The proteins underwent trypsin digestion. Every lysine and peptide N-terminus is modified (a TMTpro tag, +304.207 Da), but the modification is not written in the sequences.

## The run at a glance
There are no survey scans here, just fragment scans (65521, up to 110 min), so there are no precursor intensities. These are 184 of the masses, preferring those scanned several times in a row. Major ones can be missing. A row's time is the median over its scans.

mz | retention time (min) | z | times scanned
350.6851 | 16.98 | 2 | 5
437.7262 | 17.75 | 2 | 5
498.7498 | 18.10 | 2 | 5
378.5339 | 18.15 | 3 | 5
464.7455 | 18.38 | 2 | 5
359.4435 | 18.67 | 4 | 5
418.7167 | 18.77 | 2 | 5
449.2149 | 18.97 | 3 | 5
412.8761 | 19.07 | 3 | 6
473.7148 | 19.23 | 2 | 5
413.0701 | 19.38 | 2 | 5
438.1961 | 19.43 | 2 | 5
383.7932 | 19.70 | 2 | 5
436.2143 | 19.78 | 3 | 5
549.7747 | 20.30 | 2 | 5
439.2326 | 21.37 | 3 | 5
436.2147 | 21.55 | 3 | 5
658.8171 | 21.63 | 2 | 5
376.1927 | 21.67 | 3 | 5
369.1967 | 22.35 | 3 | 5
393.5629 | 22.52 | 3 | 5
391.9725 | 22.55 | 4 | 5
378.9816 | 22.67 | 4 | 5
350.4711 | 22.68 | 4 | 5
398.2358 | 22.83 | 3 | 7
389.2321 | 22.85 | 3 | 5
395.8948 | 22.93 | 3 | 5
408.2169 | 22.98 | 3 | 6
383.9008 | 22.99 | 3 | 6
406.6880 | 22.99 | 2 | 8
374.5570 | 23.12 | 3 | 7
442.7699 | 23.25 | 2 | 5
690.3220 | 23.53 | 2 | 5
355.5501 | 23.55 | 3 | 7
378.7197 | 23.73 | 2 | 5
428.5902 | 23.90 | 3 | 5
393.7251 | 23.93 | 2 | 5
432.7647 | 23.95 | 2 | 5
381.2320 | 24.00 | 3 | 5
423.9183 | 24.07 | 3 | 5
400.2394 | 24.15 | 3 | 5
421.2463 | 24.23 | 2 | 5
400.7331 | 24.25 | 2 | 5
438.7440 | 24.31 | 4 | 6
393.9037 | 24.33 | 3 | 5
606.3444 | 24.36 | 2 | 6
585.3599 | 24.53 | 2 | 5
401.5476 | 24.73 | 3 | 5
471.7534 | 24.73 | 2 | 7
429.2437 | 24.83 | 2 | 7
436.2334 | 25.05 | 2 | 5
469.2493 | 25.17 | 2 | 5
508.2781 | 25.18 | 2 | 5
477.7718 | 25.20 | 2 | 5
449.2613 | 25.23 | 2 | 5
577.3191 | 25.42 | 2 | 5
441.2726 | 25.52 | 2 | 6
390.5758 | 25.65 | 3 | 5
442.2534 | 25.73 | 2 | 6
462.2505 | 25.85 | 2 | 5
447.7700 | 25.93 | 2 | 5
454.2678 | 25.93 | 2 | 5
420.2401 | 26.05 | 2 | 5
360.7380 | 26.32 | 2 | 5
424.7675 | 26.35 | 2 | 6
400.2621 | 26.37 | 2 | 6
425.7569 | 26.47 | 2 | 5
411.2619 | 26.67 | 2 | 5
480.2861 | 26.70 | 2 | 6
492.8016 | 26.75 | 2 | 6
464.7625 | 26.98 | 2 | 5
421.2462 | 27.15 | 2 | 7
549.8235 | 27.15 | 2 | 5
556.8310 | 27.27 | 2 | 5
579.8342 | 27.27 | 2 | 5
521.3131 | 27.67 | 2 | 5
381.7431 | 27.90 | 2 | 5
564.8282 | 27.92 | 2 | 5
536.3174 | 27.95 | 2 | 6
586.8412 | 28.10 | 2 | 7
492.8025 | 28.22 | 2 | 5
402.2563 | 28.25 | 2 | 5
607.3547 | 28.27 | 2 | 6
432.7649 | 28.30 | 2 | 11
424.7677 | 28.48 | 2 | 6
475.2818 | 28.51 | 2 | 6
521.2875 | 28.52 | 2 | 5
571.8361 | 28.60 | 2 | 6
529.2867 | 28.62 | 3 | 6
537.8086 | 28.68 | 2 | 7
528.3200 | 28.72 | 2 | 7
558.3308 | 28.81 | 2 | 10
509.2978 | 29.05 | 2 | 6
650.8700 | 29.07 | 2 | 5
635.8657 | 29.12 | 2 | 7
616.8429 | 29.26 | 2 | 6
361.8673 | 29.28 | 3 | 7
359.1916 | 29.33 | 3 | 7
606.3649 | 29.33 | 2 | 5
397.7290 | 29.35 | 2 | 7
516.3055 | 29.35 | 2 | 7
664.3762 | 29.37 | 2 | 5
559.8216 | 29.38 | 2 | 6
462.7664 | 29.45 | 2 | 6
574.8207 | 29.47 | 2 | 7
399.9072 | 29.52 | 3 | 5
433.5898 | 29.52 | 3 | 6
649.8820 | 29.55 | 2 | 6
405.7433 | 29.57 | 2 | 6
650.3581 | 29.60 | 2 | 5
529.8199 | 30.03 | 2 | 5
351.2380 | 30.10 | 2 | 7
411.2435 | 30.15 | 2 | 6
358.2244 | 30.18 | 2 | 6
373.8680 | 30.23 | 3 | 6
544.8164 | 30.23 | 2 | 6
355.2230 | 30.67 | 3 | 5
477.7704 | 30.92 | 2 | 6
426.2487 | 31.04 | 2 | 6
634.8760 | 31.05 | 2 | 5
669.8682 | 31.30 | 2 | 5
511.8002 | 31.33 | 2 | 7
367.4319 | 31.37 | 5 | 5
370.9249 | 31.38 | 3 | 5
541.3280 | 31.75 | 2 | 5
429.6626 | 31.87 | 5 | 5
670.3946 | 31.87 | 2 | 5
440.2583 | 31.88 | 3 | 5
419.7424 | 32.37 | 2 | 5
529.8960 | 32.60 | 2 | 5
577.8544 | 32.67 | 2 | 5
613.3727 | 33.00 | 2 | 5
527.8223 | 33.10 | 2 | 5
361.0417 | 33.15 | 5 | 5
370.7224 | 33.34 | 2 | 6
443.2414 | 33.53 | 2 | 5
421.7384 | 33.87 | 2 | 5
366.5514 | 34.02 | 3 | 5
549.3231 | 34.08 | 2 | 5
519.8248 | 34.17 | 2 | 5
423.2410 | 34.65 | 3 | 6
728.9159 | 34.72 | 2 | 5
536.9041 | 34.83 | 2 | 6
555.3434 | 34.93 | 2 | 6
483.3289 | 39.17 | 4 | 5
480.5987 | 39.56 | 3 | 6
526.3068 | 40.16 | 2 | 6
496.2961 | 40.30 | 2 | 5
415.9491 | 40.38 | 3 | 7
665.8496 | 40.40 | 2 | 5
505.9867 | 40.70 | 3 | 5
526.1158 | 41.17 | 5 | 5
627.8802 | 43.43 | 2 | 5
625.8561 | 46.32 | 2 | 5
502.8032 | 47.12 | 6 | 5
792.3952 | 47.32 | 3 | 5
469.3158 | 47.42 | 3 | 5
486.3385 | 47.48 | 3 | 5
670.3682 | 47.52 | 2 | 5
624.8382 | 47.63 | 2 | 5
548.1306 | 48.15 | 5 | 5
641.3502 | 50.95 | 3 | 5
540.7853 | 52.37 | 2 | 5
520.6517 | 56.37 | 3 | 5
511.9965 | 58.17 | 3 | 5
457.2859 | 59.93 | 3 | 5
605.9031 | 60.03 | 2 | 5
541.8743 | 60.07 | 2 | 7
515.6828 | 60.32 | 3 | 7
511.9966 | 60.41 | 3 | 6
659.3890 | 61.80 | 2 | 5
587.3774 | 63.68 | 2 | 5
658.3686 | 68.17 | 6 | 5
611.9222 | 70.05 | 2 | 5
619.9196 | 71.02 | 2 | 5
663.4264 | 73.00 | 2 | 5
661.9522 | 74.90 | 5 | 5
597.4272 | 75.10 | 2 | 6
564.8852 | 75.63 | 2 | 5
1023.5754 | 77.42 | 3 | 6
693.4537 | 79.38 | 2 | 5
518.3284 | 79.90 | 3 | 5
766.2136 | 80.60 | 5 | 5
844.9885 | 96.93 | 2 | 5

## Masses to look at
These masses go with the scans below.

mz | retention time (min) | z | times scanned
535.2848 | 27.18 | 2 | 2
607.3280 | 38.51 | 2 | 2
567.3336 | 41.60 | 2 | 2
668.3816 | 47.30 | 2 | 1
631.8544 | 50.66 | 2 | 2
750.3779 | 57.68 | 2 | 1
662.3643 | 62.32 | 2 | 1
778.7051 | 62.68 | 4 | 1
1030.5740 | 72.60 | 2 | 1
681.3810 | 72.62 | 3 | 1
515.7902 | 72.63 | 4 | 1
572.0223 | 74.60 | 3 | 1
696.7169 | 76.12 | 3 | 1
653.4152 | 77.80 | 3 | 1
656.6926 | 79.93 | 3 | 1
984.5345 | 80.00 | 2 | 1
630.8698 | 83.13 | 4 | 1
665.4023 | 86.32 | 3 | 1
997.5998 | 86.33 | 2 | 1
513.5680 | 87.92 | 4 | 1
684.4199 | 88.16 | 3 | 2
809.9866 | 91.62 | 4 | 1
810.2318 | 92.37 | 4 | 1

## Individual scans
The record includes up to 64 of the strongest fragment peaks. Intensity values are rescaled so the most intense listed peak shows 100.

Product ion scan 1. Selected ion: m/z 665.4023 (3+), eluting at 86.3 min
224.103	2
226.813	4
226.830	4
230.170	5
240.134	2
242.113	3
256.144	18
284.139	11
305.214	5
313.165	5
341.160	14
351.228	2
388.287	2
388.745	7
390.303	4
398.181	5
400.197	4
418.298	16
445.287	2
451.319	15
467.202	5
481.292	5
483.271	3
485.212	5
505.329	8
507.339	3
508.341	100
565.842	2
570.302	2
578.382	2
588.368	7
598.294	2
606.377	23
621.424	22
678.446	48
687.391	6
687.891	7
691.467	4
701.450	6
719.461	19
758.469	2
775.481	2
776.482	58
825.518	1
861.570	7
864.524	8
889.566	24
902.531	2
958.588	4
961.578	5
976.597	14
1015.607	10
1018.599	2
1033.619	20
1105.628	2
Plausible peptides:
1. LSTIGISGPWGIGK | near certain, 99%
Ion assignments: y1 +K at 451.32 | y2 +G at 508.34 | y3 +I at 621.42 | y4 +G at 678.45 | y5 +W at 864.52 | y6 +P at 961.58 | y6^2+ at 481.29 | y7 +G at 1018.60 | y8 +S at 1105.63 | b1 +L at 418.30 | b2 +S at 505.33 | b3 +T at 606.38 | b4 +I at 719.46 | b5 +G at 776.48 | b6 +I at 889.57 | b7 +S at 976.60 | b8 +G at 1033.62 | b3-H2O at 588.37 | b4-H2O at 701.45 | b5-H2O at 758.47 | b7-H2O at 958.59 | b8-H2O at 1015.61 | a1 at 390.30 | a3 at 578.38 | a4 at 691.47 | a6 at 861.57 | SGP-H2O internal at 224.10 | SGP internal at 242.11 | PW-CO internal at 256.14 | PW internal at 284.14 | GPW internal at 341.16 | GPWG internal at 398.18 | tag ion at 305.21

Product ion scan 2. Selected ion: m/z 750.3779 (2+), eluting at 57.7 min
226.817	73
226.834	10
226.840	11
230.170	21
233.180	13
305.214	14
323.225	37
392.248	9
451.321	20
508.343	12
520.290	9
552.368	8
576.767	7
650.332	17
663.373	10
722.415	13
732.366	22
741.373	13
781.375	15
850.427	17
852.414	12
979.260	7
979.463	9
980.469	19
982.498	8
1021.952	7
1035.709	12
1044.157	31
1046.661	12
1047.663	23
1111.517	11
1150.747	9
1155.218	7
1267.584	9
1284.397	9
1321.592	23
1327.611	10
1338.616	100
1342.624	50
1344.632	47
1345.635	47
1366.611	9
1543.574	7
Plausible peptides:
1. SEEMAQMITR | near certain, 99%
Ion assignments: y4 at 520.29 | y7 +MAQ at 850.43 | y8 +E at 979.46 | b1 +S at 392.25 | b3 +EE at 650.33 | b4 +M at 781.38 | b5 +A at 852.41 | b6 +Q at 980.47 | b7 +M at 1111.52 | prec-H2O^2+ at 741.37 | tag ion at 305.21

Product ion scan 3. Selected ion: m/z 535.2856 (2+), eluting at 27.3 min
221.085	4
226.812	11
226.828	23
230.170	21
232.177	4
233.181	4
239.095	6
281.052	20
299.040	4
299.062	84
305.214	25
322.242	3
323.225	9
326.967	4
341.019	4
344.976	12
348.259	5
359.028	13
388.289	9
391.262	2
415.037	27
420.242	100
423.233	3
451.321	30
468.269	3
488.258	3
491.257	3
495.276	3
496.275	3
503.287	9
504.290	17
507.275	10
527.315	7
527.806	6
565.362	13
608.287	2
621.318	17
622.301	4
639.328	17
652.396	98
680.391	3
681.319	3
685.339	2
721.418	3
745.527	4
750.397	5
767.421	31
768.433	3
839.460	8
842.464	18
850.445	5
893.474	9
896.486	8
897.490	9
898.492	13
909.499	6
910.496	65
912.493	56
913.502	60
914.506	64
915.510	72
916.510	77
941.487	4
Plausible peptides: not identified

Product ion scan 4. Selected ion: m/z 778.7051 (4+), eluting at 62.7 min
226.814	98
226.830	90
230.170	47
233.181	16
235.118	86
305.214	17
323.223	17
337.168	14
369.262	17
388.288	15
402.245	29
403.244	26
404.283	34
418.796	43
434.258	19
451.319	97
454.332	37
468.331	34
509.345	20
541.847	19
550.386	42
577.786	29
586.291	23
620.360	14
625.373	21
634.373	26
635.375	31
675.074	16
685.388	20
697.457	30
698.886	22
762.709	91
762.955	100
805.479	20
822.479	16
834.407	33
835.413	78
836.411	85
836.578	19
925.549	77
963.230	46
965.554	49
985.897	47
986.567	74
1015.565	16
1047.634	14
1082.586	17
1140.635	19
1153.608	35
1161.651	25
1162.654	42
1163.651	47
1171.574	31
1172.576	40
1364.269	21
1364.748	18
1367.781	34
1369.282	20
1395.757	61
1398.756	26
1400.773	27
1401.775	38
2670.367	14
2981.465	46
Plausible peptides:
1. KVVM[+15.9949]TGPSKDNTPMFVK | near certain, 99%
Ion assignments: y1 +K at 451.32 | y2 +V at 550.39 | y3 +F at 697.46 | y5 +PM at 925.55 | y7 +NT at 1140.64 | y13^2+ at 1015.57 | b1^2+ +K at 369.26 | b2 +V at 836.58 | b2^2+ at 418.80 | b3^2+ +V at 468.33 | b4^2+ +M[+15.9949] at 541.85 | prec-CH4SO^4+ at 762.71 | tag ion at 305.21 | prec-CH4SO^4+ 13C at 762.96

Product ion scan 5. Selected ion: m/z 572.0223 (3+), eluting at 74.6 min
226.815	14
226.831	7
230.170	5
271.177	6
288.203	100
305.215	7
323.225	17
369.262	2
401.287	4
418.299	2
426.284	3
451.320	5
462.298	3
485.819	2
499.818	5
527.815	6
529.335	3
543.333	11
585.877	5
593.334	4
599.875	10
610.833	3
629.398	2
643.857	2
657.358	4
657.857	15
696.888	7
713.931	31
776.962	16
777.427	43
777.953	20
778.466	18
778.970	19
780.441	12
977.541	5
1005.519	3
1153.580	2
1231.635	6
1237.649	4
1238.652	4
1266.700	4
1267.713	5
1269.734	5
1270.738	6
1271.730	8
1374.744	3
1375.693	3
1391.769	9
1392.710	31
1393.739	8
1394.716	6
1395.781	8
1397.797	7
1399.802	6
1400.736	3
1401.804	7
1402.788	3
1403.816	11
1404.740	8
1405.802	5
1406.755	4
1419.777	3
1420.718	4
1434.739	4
Plausible peptides:
1. KNFSILDLR | near certain, 98%
Ion assignments: y2 +LR at 288.20 | y5 +ILD at 629.40 | y8 +NFS at 977.54 | b1^2+ +K at 369.26 | b2^2+ +N at 426.28 | b3^2+ +F at 499.82 | b4^2+ +S at 543.33 | b5^2+ +I at 599.88 | b7^2+ +LD at 713.93 | y2-NH3 at 271.18 | tag ion at 305.22

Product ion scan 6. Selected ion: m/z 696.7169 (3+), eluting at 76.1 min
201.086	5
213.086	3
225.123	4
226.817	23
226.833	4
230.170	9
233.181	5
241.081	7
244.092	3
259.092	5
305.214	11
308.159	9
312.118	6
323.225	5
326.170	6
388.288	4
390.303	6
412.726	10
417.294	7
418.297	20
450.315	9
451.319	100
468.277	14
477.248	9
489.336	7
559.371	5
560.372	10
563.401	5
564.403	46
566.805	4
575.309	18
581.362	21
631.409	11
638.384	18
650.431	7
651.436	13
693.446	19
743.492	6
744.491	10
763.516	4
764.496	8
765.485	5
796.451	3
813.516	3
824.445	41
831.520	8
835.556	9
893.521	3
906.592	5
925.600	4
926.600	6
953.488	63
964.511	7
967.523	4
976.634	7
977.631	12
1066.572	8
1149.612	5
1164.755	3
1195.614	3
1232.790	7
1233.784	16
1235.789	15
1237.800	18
Plausible peptides:
1. YLGGEELT[+27.9949]EAEIK | very likely, 90%
Ion assignments: y1 +K at 451.32 | y2 +I at 564.40 | y3 +E at 693.45 | y5 +EA at 893.52 | b1 +Y at 468.28 | b2 +L at 581.36 | b3 +G at 638.38 | b5 +GE at 824.45 | b6 +E at 953.49 | b7 +L at 1066.57 | b8 +T[+27.9949] at 1195.61 | a5 at 796.45 | EA internal at 201.09 | EE-H2O internal at 241.08 | GGE internal at 244.09 | EE internal at 259.09 | tag ion at 305.21

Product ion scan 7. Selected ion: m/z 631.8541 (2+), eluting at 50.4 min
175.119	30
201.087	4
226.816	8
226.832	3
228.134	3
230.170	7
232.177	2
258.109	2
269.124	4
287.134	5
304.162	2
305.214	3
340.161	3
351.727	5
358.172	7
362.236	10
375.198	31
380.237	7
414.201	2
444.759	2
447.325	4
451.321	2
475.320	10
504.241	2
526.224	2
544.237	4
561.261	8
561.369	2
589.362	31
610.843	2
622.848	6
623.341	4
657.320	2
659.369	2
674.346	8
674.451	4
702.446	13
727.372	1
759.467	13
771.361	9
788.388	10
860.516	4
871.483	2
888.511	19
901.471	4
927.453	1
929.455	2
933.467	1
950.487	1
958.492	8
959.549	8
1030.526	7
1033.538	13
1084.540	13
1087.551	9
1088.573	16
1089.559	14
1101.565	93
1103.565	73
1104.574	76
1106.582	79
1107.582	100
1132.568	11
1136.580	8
Plausible peptides:
1. GINLGEAER | near certain, 99%
Ion assignments: y1 +R at 175.12 | y2 +E at 304.16 | y3 +A at 375.20 | y4 +E at 504.24 | y5 +G at 561.26 | y6 +L at 674.35 | y7 +N at 788.39 | y8 +I at 901.47 | b1 +G at 362.24 | b2 +I at 475.32 | b3 +N at 589.36 | b4 +L at 702.45 | b5 +G at 759.47 | b6 +E at 888.51 | b7 +A at 959.55 | y2-NH3 at 287.13 | y3-NH3 at 358.17 | y5-NH3 at 544.24 | y6-NH3 at 657.32 | y7-NH3 at 771.36 | b6-NH3 at 871.48 | a2 at 447.33 | a3 at 561.37 | a4 at 674.45 | a6 at 860.52 | prec-H2O^2+ at 622.85 | prec-NH3^2+ at 623.34 | GEA internal at 258.11 | NLGE internal at 414.20 | tag ion at 305.21

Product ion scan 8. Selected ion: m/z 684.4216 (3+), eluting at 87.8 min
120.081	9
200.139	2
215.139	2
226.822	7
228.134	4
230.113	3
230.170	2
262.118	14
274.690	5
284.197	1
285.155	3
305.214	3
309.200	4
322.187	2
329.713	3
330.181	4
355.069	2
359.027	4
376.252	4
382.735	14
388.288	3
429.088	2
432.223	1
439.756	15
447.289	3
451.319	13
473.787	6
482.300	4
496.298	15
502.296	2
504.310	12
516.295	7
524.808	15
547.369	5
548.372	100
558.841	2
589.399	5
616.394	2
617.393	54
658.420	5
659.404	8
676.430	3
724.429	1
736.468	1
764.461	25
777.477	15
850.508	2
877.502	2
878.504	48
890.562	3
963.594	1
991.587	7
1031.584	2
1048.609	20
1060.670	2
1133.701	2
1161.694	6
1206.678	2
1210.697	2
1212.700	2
Plausible peptides:
1. AAGIFNIGLITQPK | near certain, 99%
Ion assignments: y1 +K at 451.32 | y2 +P at 548.37 | y2^2+ at 274.69 | y3 +Q at 676.43 | y4 +T at 777.48 | y5 +I at 890.56 | y7 +GL at 1060.67 | b1 +A at 376.25 | b2 +A at 447.29 | b3 +G at 504.31 | b4 +I at 617.39 | b5 +F at 764.46 | b6 +N at 878.50 | b7 +I at 991.59 | b8 +G at 1048.61 | b9 +L at 1161.69 | y3-H2O at 658.42 | y3-NH3 at 659.40 | b8-NH3 at 1031.58 | a4 at 589.40 | a5 at 736.47 | a6 at 850.51 | a7 at 963.59 | a9 at 1133.70 | NI-CO internal at 200.14 | IT internal at 215.14 | NI internal at 228.13 | TQ internal at 230.11 | FN internal at 262.12 | IGL internal at 284.20 | NIG internal at 285.16 | GIFN internal at 432.22 | Imm-F at 120.08 | tag ion at 305.21

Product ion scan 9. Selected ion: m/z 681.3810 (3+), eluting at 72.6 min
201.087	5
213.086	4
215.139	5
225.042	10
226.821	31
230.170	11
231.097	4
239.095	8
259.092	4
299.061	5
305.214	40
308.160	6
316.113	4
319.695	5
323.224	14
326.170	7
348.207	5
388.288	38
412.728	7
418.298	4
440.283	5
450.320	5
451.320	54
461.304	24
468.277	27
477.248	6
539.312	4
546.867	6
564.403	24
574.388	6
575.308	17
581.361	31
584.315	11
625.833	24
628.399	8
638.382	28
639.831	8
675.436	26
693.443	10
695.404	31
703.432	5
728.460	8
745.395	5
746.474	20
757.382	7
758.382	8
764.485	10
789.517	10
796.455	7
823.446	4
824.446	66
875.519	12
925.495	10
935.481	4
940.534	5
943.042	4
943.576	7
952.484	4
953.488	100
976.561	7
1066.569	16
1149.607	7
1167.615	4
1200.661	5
Plausible peptides: unknown

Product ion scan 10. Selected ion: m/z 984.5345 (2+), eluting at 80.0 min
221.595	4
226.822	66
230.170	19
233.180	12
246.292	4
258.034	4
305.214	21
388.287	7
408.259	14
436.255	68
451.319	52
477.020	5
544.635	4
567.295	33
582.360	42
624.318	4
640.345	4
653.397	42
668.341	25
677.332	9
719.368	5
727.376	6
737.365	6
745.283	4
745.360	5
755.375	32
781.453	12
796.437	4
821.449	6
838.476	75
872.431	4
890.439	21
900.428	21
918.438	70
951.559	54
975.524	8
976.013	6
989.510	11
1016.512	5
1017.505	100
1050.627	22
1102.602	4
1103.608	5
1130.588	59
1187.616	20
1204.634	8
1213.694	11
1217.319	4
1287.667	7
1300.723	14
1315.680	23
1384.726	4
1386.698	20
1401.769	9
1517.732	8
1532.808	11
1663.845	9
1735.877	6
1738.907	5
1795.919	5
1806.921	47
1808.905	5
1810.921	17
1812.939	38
Plausible peptides:
1. MMTSYVIGQAMK | near certain, 99%
Ion assignments: y1 +K at 451.32 | y2 +M at 582.36 | y3 +A at 653.40 | y4 +Q at 781.45 | y5 +G at 838.48 | y6 +I at 951.56 | y7 +V at 1050.63 | y8 +Y at 1213.69 | y9 +S at 1300.72 | y10 +T at 1401.77 | y11 +M at 1532.81 | b1 +M at 436.26 | b2 +M at 567.30 | b3 +T at 668.34 | b4 +S at 755.38 | b5 +Y at 918.44 | b6 +V at 1017.51 | b7 +I at 1130.59 | b8 +G at 1187.62 | b9 +Q at 1315.68 | b10 +A at 1386.70 | b11 +M at 1517.73 | y5-NH3 at 821.45 | b4-H2O at 737.37 | b5-H2O at 900.43 | a1 at 408.26 | a3 at 640.35 | a4 at 727.38 | a5 at 890.44 | a6 at 989.51 | a9 at 1287.67 | prec-H2O^2+ at 975.52 | prec-NH3^2+ at 976.01 | tag ion at 305.21

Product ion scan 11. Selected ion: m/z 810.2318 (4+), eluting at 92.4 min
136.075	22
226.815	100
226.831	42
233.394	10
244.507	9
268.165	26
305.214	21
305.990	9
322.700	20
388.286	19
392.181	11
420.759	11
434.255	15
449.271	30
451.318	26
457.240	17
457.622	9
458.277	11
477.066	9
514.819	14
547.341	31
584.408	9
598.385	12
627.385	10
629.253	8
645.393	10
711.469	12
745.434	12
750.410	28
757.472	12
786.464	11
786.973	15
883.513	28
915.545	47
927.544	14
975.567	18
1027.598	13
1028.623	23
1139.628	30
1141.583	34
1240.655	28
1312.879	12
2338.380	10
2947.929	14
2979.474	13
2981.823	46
Plausible peptides:
1. ELPITGLFLAIGHKPN[+0.9840]TDLFK | near certain, 98%
Ion assignments: y1 +K at 451.32 | y2 +F at 598.39 | y3 +L at 711.47 | y5 +TD at 927.54 | y7 +PN[+0.9840] at 1139.63 | y8^2+ +K at 786.46 | y10^2+ +GH at 883.51 | y12^2+ +AI at 975.57 | b1 +E at 434.26 | b2 +L at 547.34 | b4 +PI at 757.47 | b6 +TG at 915.55 | b7 +L at 1028.62 | GHK internal at 627.39 | tag ion at 305.21

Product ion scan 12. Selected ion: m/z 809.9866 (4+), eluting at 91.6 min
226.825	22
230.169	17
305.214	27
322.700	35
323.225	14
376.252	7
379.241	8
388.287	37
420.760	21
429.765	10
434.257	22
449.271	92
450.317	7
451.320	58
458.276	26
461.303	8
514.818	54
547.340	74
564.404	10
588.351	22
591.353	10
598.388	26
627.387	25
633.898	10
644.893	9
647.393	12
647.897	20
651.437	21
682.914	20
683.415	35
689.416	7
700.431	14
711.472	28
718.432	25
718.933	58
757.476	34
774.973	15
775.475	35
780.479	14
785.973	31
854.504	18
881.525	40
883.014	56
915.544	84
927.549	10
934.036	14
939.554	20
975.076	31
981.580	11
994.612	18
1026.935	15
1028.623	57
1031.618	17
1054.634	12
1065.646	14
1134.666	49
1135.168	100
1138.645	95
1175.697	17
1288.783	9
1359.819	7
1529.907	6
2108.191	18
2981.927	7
Relative to scan 11, this peptide measures about 0.98 Da lighter. The peaks in common include that scan's b2, b4, b6, b7, y1, y2, y3 and y5. Moved by the same mass, divided by the ion's charge: scan 11's y7 to 1138.65, y8^2+ to 785.97, y10^2+ to 883.01, y12^2+ to 975.08.
Plausible peptides:
1. ELPITGLFLAIGHKPNTDLFK | near certain, 99%
Ion assignments: y1 +K at 451.32 | y2 +F at 598.39 | y3 +L at 711.47 | y5 +TD at 927.55 | y7 +PN at 1138.65 | y8^2+ +K at 785.97 | y9^2+ +H at 854.50 | y10^2+ +G at 883.01 | y11^2+ +I at 939.55 | y12^2+ +A at 975.08 | y13^2+ +L at 1031.62 | b1 +E at 434.26 | b2 +L at 547.34 | b4 +PI at 757.48 | b6 +TG at 915.54 | b7 +L at 1028.62 | b8 +F at 1175.70 | b9 +L at 1288.78 | b10 +A at 1359.82 | b14^3+ at 700.43 | GHK internal at 627.39 | tag ion at 305.21

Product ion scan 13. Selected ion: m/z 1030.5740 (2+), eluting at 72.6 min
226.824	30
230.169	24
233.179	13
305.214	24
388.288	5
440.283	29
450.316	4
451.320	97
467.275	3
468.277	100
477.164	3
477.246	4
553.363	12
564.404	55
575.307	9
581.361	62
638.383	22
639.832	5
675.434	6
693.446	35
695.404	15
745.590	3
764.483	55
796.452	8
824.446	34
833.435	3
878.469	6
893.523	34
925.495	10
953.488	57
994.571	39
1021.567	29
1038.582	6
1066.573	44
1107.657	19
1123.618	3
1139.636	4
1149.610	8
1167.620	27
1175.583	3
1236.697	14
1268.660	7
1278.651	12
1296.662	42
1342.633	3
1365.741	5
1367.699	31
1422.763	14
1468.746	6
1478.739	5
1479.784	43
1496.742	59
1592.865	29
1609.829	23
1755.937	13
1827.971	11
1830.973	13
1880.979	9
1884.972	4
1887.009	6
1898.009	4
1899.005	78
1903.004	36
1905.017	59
Compared with scan 6, the neutral mass is about 28.00 Da lighter. Shared peaks include scan 6's b3, b5, b6, b7, y1, y2, y3 and y5. Moved by the same mass: scan 6's b8 to 1167.62.
Plausible peptides:
1. YLGGEELTEAEIK | near certain, 99%
Ion assignments: y1 +K at 451.32 | y2 +I at 564.40 | y3 +E at 693.45 | y4 +A at 764.48 | y5 +E at 893.52 | y6 +T at 994.57 | y7 +L at 1107.66 | y8 +E at 1236.70 | y9 +E at 1365.74 | y10 +G at 1422.76 | y11 +G at 1479.78 | y12 +L at 1592.87 | b1 +Y at 468.28 | b2 +L at 581.36 | b3 +G at 638.38 | b4 +G at 695.40 | b5 +E at 824.45 | b6 +E at 953.49 | b7 +L at 1066.57 | b8 +T at 1167.62 | b9 +E at 1296.66 | b10 +A at 1367.70 | b11 +E at 1496.74 | b12 +I at 1609.83 | y3-H2O at 675.43 | b8-H2O at 1149.61 | b9-H2O at 1278.65 | b11-H2O at 1478.74 | a1 at 440.28 | a2 at 553.36 | a5 at 796.45 | a6 at 925.50 | a7 at 1038.58 | a9 at 1268.66 | a11 at 1468.75 | prec-H2O^2+ at 1021.57 | tag ion at 305.21

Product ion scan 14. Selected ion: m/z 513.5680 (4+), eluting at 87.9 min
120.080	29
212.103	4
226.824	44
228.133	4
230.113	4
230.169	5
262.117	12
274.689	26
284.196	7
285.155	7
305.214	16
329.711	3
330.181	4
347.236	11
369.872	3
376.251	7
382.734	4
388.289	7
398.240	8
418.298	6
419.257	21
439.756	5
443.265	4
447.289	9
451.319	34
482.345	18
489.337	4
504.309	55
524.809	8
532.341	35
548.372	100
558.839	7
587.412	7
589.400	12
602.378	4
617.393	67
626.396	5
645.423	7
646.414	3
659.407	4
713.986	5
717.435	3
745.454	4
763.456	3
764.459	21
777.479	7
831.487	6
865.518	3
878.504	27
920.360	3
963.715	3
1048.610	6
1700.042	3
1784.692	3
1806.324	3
Same neutral mass as scan 8, at another charge and at about the same time. Recurring here: scan 8's b4, b5, b6, b8, y1, y2, y2^2+ and y4.
Plausible peptides:
1. AAGIFNIGLITQPK | near certain, 99%
Ion assignments: y1 +K at 451.32 | y2 +P at 548.37 | y2^2+ at 274.69 | y4 +TQ at 777.48 | b1 +A at 376.25 | b2 +A at 447.29 | b3 +G at 504.31 | b4 +I at 617.39 | b5 +F at 764.46 | b6 +N at 878.50 | b8 +IG at 1048.61 | y3-NH3 at 659.41 | a4 at 589.40 | TQ-H2O internal at 212.10 | NI internal at 228.13 | TQ internal at 230.11 | FN internal at 262.12 | IGL internal at 284.20 | NIG internal at 285.16 | NIGL internal at 398.24 | Imm-F at 120.08 | tag ion at 305.21

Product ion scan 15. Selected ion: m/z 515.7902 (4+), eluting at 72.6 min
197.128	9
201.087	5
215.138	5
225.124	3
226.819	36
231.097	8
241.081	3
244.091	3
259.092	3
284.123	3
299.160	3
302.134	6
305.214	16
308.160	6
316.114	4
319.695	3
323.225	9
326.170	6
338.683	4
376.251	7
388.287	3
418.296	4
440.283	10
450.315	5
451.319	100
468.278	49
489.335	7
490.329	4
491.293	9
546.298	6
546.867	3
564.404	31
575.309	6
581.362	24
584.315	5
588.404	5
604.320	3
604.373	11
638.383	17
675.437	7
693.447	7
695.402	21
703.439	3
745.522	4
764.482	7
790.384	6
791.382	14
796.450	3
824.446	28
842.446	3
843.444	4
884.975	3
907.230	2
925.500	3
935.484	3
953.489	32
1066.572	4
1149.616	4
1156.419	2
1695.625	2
The same neutral mass as scan 13, in a different charge state and at about the same time. The peaks in common include scan 13's b4, b5, b6, b7, y1, y2, y3 and y4.
Plausible peptides:
1. YLGGEELTEAEIK | near certain, 99%
Ion assignments: y1 +K at 451.32 | y2 +I at 564.40 | y3 +E at 693.45 | y4 +A at 764.48 | b1 +Y at 468.28 | b2 +L at 581.36 | b3 +G at 638.38 | b4 +G at 695.40 | b5 +E at 824.45 | b6 +E at 953.49 | b7 +L at 1066.57 | y3-H2O at 675.44 | b6-H2O at 935.48 | b8-H2O at 1149.62 | a1 at 440.28 | a5 at 796.45 | a6 at 925.50 | LT-H2O internal at 197.13 | EA internal at 201.09 | LT internal at 215.14 | TE internal at 231.10 | EE-H2O internal at 241.08 | GGE internal at 244.09 | EE internal at 259.09 | TEA-H2O internal at 284.12 | TEA internal at 302.13 | GEE internal at 316.11 | tag ion at 305.21

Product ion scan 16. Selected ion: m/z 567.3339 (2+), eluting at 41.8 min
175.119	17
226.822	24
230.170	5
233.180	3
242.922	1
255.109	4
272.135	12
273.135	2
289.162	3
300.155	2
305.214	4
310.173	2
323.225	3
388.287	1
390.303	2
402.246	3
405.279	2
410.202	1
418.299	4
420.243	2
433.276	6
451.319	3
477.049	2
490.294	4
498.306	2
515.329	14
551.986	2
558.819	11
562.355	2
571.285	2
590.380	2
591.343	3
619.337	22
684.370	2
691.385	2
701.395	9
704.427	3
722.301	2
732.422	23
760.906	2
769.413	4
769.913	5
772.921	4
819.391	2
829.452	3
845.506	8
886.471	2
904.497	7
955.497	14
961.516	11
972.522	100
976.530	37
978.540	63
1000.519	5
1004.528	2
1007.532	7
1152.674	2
Plausible peptides:
1. QGELLNR | near certain, 99%
Ion assignments: y1 +R at 175.12 | y2 +N at 289.16 | y3 +L at 402.25 | y4 +L at 515.33 | y6 +GE at 701.40 | b1 +Q at 433.28 | b2 +G at 490.29 | b3 +E at 619.34 | b4 +L at 732.42 | b5 +L at 845.51 | y2-NH3 at 272.14 | y4-NH3 at 498.31 | y6-NH3 at 684.37 | a1 at 405.28 | a3 at 591.34 | a4 at 704.43 | prec-NH3^2+ at 558.82 | GEL internal at 300.16 | tag ion at 305.21

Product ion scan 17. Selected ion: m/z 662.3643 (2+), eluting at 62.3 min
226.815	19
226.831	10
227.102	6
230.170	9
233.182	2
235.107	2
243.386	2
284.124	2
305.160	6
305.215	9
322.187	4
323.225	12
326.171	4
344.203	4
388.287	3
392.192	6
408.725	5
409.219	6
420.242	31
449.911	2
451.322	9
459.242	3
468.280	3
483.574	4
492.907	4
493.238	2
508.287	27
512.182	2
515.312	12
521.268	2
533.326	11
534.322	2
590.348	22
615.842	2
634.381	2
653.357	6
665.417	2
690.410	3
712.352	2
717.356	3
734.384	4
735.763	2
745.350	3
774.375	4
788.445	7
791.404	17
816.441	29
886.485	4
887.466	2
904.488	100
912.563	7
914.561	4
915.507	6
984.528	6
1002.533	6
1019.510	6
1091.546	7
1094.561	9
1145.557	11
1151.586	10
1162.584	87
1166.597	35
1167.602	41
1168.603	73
Plausible peptides:
1. DLGPEVSFR | near certain, 99%
Ion assignments: y2 +FR at 322.19 | y3 +S at 409.22 | y4 +V at 508.29 | y6 +PE at 734.38 | y7 +G at 791.40 | y8 +L at 904.49 | b1 +D at 420.24 | b2 +L at 533.33 | b3 +G at 590.35 | b5 +PE at 816.44 | b6 +V at 915.51 | b7 +S at 1002.53 | y2-NH3 at 305.16 | y3-NH3 at 392.19 | y6-NH3 at 717.36 | y7-NH3 at 774.38 | y8-H2O at 886.49 | y8-NH3 at 887.47 | b2-H2O at 515.31 | b7-H2O at 984.53 | a5 at 788.45 | prec-H2O^2+ at 653.36 | PE internal at 227.10 | SF internal at 235.11 | GPE internal at 284.12 | PEV internal at 326.17 | tag ion at 305.22

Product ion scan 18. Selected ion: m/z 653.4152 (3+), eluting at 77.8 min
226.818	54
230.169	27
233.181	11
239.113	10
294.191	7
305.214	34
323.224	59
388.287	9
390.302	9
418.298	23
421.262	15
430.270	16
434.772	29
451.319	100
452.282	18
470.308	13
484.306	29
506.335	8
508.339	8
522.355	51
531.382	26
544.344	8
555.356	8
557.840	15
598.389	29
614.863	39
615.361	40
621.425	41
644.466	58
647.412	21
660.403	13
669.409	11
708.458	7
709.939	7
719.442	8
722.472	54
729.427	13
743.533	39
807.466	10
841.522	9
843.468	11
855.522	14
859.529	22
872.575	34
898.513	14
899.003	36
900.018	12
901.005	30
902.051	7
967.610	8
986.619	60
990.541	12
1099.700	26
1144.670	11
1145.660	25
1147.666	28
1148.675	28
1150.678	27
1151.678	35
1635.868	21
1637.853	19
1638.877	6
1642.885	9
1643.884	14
Plausible peptides:
1. ILLVENIHTVAK | near certain, 99%
Ion assignments: y1 +K at 451.32 | y2 +A at 522.36 | y3 +V at 621.43 | y4 +T at 722.47 | y5 +H at 859.53 | y5^2+ at 430.27 | b1 +I at 418.30 | b2 +L at 531.38 | b3 +L at 644.47 | b4 +V at 743.53 | b5 +E at 872.58 | b6 +N at 986.62 | b7 +I at 1099.70 | b9^2+ +HT at 669.41 | y5-H2O at 841.52 | y5-H2O^2+ at 421.26 | b9-H2O^2+ at 660.40 | b10-H2O^2+ at 709.94 | a1 at 390.30 | prec-H2O^3+ at 647.41 | HT internal at 239.11 | tag ion at 305.21

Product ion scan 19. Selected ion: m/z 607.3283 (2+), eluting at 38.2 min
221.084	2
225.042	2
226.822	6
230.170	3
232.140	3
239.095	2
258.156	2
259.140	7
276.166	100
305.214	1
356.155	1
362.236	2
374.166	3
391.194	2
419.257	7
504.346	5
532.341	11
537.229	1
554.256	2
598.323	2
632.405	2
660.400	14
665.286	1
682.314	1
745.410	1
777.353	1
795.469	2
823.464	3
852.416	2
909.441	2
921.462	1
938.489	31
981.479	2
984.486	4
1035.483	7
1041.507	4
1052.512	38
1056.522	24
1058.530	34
Plausible peptides:
1. GGIQYDTR | near certain, 99%
Ion assignments: y2 +TR at 276.17 | y3 +D at 391.19 | y4 +Y at 554.26 | y5 +Q at 682.31 | y7 +GI at 852.42 | b1 +G at 362.24 | b2 +G at 419.26 | b3 +I at 532.34 | b4 +Q at 660.40 | b5 +Y at 823.46 | b6 +D at 938.49 | y2-H2O at 258.16 | y2-NH3 at 259.14 | y3-NH3 at 374.17 | y4-NH3 at 537.23 | y5-NH3 at 665.29 | b6-NH3 at 921.46 | a3 at 504.35 | a4 at 632.41 | a5 at 795.47 | prec-H2O^2+ at 598.32 | tag ion at 305.21

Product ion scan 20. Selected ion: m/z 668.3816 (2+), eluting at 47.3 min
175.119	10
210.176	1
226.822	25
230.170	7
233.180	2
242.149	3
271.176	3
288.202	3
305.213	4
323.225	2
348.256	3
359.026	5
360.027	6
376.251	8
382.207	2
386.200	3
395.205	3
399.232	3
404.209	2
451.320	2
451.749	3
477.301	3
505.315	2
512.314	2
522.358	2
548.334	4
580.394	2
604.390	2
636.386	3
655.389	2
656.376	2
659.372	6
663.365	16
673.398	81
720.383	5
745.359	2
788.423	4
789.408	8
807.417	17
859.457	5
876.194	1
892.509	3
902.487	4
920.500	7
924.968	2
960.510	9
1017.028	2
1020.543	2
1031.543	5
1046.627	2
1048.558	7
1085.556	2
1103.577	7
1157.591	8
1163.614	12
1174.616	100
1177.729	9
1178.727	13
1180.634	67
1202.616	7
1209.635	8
Plausible peptides:
1. ATADGSLQIR | near certain, 99%
Ion assignments: y1 +R at 175.12 | y2 +I at 288.20 | y6 at 673.40 | y7 +D at 788.42 | y8 +A at 859.46 | y9 +T at 960.51 | b1 +A at 376.25 | b2 +T at 477.30 | b3 +A at 548.33 | b4 +D at 663.37 | b5 +G at 720.38 | b6 +S at 807.42 | b7 +L at 920.50 | b8 +Q at 1048.56 | y2-NH3 at 271.18 | y3-NH3 at 399.23 | y4-NH3 at 512.31 | y6-H2O at 655.39 | y6-NH3 at 656.38 | y7-NH3^2+ at 386.20 | b6-H2O at 789.41 | b7-H2O at 902.49 | a1 at 348.26 | a7 at 892.51 | prec-H2O^2+ at 659.37 | LQ internal at 242.15 | tag ion at 305.21

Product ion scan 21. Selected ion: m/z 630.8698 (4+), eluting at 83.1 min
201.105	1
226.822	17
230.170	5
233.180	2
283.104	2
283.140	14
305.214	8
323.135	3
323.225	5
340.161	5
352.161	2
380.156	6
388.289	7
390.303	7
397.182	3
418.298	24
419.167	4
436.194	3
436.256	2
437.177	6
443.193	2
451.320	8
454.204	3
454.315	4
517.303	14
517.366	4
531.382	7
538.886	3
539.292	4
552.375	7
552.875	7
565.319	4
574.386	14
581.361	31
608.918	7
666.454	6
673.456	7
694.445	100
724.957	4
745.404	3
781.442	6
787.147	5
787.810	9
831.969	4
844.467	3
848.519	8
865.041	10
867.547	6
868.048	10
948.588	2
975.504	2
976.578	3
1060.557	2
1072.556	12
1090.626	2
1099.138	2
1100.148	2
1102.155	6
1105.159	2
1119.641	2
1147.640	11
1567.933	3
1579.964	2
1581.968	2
Plausible peptides:
1. IVGVGQTGKPMVDVIGWR | near certain, 99%
Ion assignments: y6 at 745.40 | y7 +V at 844.47 | y8 +M at 975.50 | y9 +P at 1072.56 | y11^2+ +GK at 781.44 | y12^2+ +T at 831.97 | b1 +I at 418.30 | b2 +V at 517.37 | b3 +G at 574.39 | b4 +V at 673.46 | b9^2+ at 724.96 | a1 at 390.30 | tag ion at 305.21

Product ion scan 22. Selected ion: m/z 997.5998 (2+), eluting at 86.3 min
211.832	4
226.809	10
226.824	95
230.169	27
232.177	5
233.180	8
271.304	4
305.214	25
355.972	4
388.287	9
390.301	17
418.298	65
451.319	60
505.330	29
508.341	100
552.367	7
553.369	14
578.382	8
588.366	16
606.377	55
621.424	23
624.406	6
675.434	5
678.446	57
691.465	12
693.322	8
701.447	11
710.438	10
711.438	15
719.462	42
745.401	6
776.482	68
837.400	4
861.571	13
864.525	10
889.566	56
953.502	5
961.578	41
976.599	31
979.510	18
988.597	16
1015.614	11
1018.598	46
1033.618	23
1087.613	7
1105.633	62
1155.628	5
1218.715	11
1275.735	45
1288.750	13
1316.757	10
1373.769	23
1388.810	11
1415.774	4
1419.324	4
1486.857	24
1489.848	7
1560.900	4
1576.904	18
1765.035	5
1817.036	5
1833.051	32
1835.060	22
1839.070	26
Same neutral mass as scan 1, at another charge and at about the same time. The peaks in common include scan 1's y1, y2, y3, y4, y5, y6, y7 and y8.
Plausible peptides:
1. LSTIGISGPWGIGK | near certain, 99%
Ion assignments: y1 +K at 451.32 | y2 +G at 508.34 | y3 +I at 621.42 | y4 +G at 678.45 | y5 +W at 864.53 | y6 +P at 961.58 | y7 +G at 1018.60 | y8 +S at 1105.63 | y9 +I at 1218.72 | y10 +G at 1275.74 | y11 +I at 1388.81 | y13 +ST at 1576.90 | b1 +L at 418.30 | b2 +S at 505.33 | b3 +T at 606.38 | b4 +I at 719.46 | b5 +G at 776.48 | b6 +I at 889.57 | b7 +S at 976.60 | b8 +G at 1033.62 | b10 +PW at 1316.76 | b11 +G at 1373.77 | b12 +I at 1486.86 | y8-H2O at 1087.61 | b3-H2O at 588.37 | b4-H2O at 701.45 | b8-H2O at 1015.61 | a1 at 390.30 | a3 at 578.38 | a4 at 691.47 | a6 at 861.57 | a10 at 1288.75 | prec-H2O^2+ at 988.60 | tag ion at 305.21

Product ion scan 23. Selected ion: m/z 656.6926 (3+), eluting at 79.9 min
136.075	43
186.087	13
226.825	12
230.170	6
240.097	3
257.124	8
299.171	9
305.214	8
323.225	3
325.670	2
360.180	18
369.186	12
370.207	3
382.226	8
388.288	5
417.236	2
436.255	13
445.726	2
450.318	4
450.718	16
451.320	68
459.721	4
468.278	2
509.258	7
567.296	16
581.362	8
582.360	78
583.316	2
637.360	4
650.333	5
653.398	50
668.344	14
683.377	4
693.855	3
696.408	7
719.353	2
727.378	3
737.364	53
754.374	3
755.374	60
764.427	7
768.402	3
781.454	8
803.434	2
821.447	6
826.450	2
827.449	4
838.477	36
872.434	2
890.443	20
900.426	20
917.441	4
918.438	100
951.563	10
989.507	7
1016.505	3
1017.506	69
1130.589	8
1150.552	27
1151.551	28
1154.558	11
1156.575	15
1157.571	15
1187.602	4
The same neutral mass as scan 10, in a different charge state and at about the same time. Shared peaks include that scan's b7, b8, y1, y2, y3, y4, y5 and y6.
Plausible peptides:
1. MMTSYVIGQAMK | near certain, 99%
Ion assignments: y1 +K at 451.32 | y2 +M at 582.36 | y3 +A at 653.40 | y4 +Q at 781.45 | y5 +G at 838.48 | y6 +I at 951.56 | b1 +M at 436.26 | b2 +M at 567.30 | b3 +T at 668.34 | b4 +S at 755.37 | b5 +Y at 918.44 | b6 +V at 1017.51 | b7 +I at 1130.59 | b8 +G at 1187.60 | y4-NH3 at 764.43 | y5-NH3 at 821.45 | b3-H2O at 650.33 | b4-H2O at 737.36 | b5-H2O at 900.43 | a4 at 727.38 | a5 at 890.44 | a6 at 989.51 | GQ internal at 186.09 | GQA internal at 257.12 | IGQ internal at 299.17 | IGQA internal at 370.21 | Imm-Y at 136.08 | tag ion at 305.21

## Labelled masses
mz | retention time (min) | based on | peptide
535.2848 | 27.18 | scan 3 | no label
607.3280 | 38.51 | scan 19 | GGIQYDTR
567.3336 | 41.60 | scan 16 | QGELLNR
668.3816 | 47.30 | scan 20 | ATADGSLQIR
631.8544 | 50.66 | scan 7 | GINLGEAER
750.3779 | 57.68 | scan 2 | SEEMAQMITR
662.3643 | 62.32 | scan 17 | DLGPEVSFR
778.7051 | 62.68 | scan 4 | KVVM[+15.9949]TGPSKDNTPMFVK
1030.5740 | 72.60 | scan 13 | YLGGEELTEAEIK
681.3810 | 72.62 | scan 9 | no label
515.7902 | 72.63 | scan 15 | YLGGEELTEAEIK
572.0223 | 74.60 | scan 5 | KNFSILDLR
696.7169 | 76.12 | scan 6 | YLGGEELT[+27.9949]EAEIK
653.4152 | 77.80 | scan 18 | ILLVENIHTVAK
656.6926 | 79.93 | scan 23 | MMTSYVIGQAMK
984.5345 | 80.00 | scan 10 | MMTSYVIGQAMK
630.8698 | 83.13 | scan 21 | IVGVGQTGKPMVDVIGWR
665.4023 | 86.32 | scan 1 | LSTIGISGPWGIGK
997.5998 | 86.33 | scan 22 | LSTIGISGPWGIGK
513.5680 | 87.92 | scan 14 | AAGIFNIGLITQPK
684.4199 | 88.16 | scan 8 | AAGIFNIGLITQPK
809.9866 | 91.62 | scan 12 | ELPITGLFLAIGHKPNTDLFK
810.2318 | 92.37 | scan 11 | ELPITGLFLAIGHKPN[+0.9840]TDLFK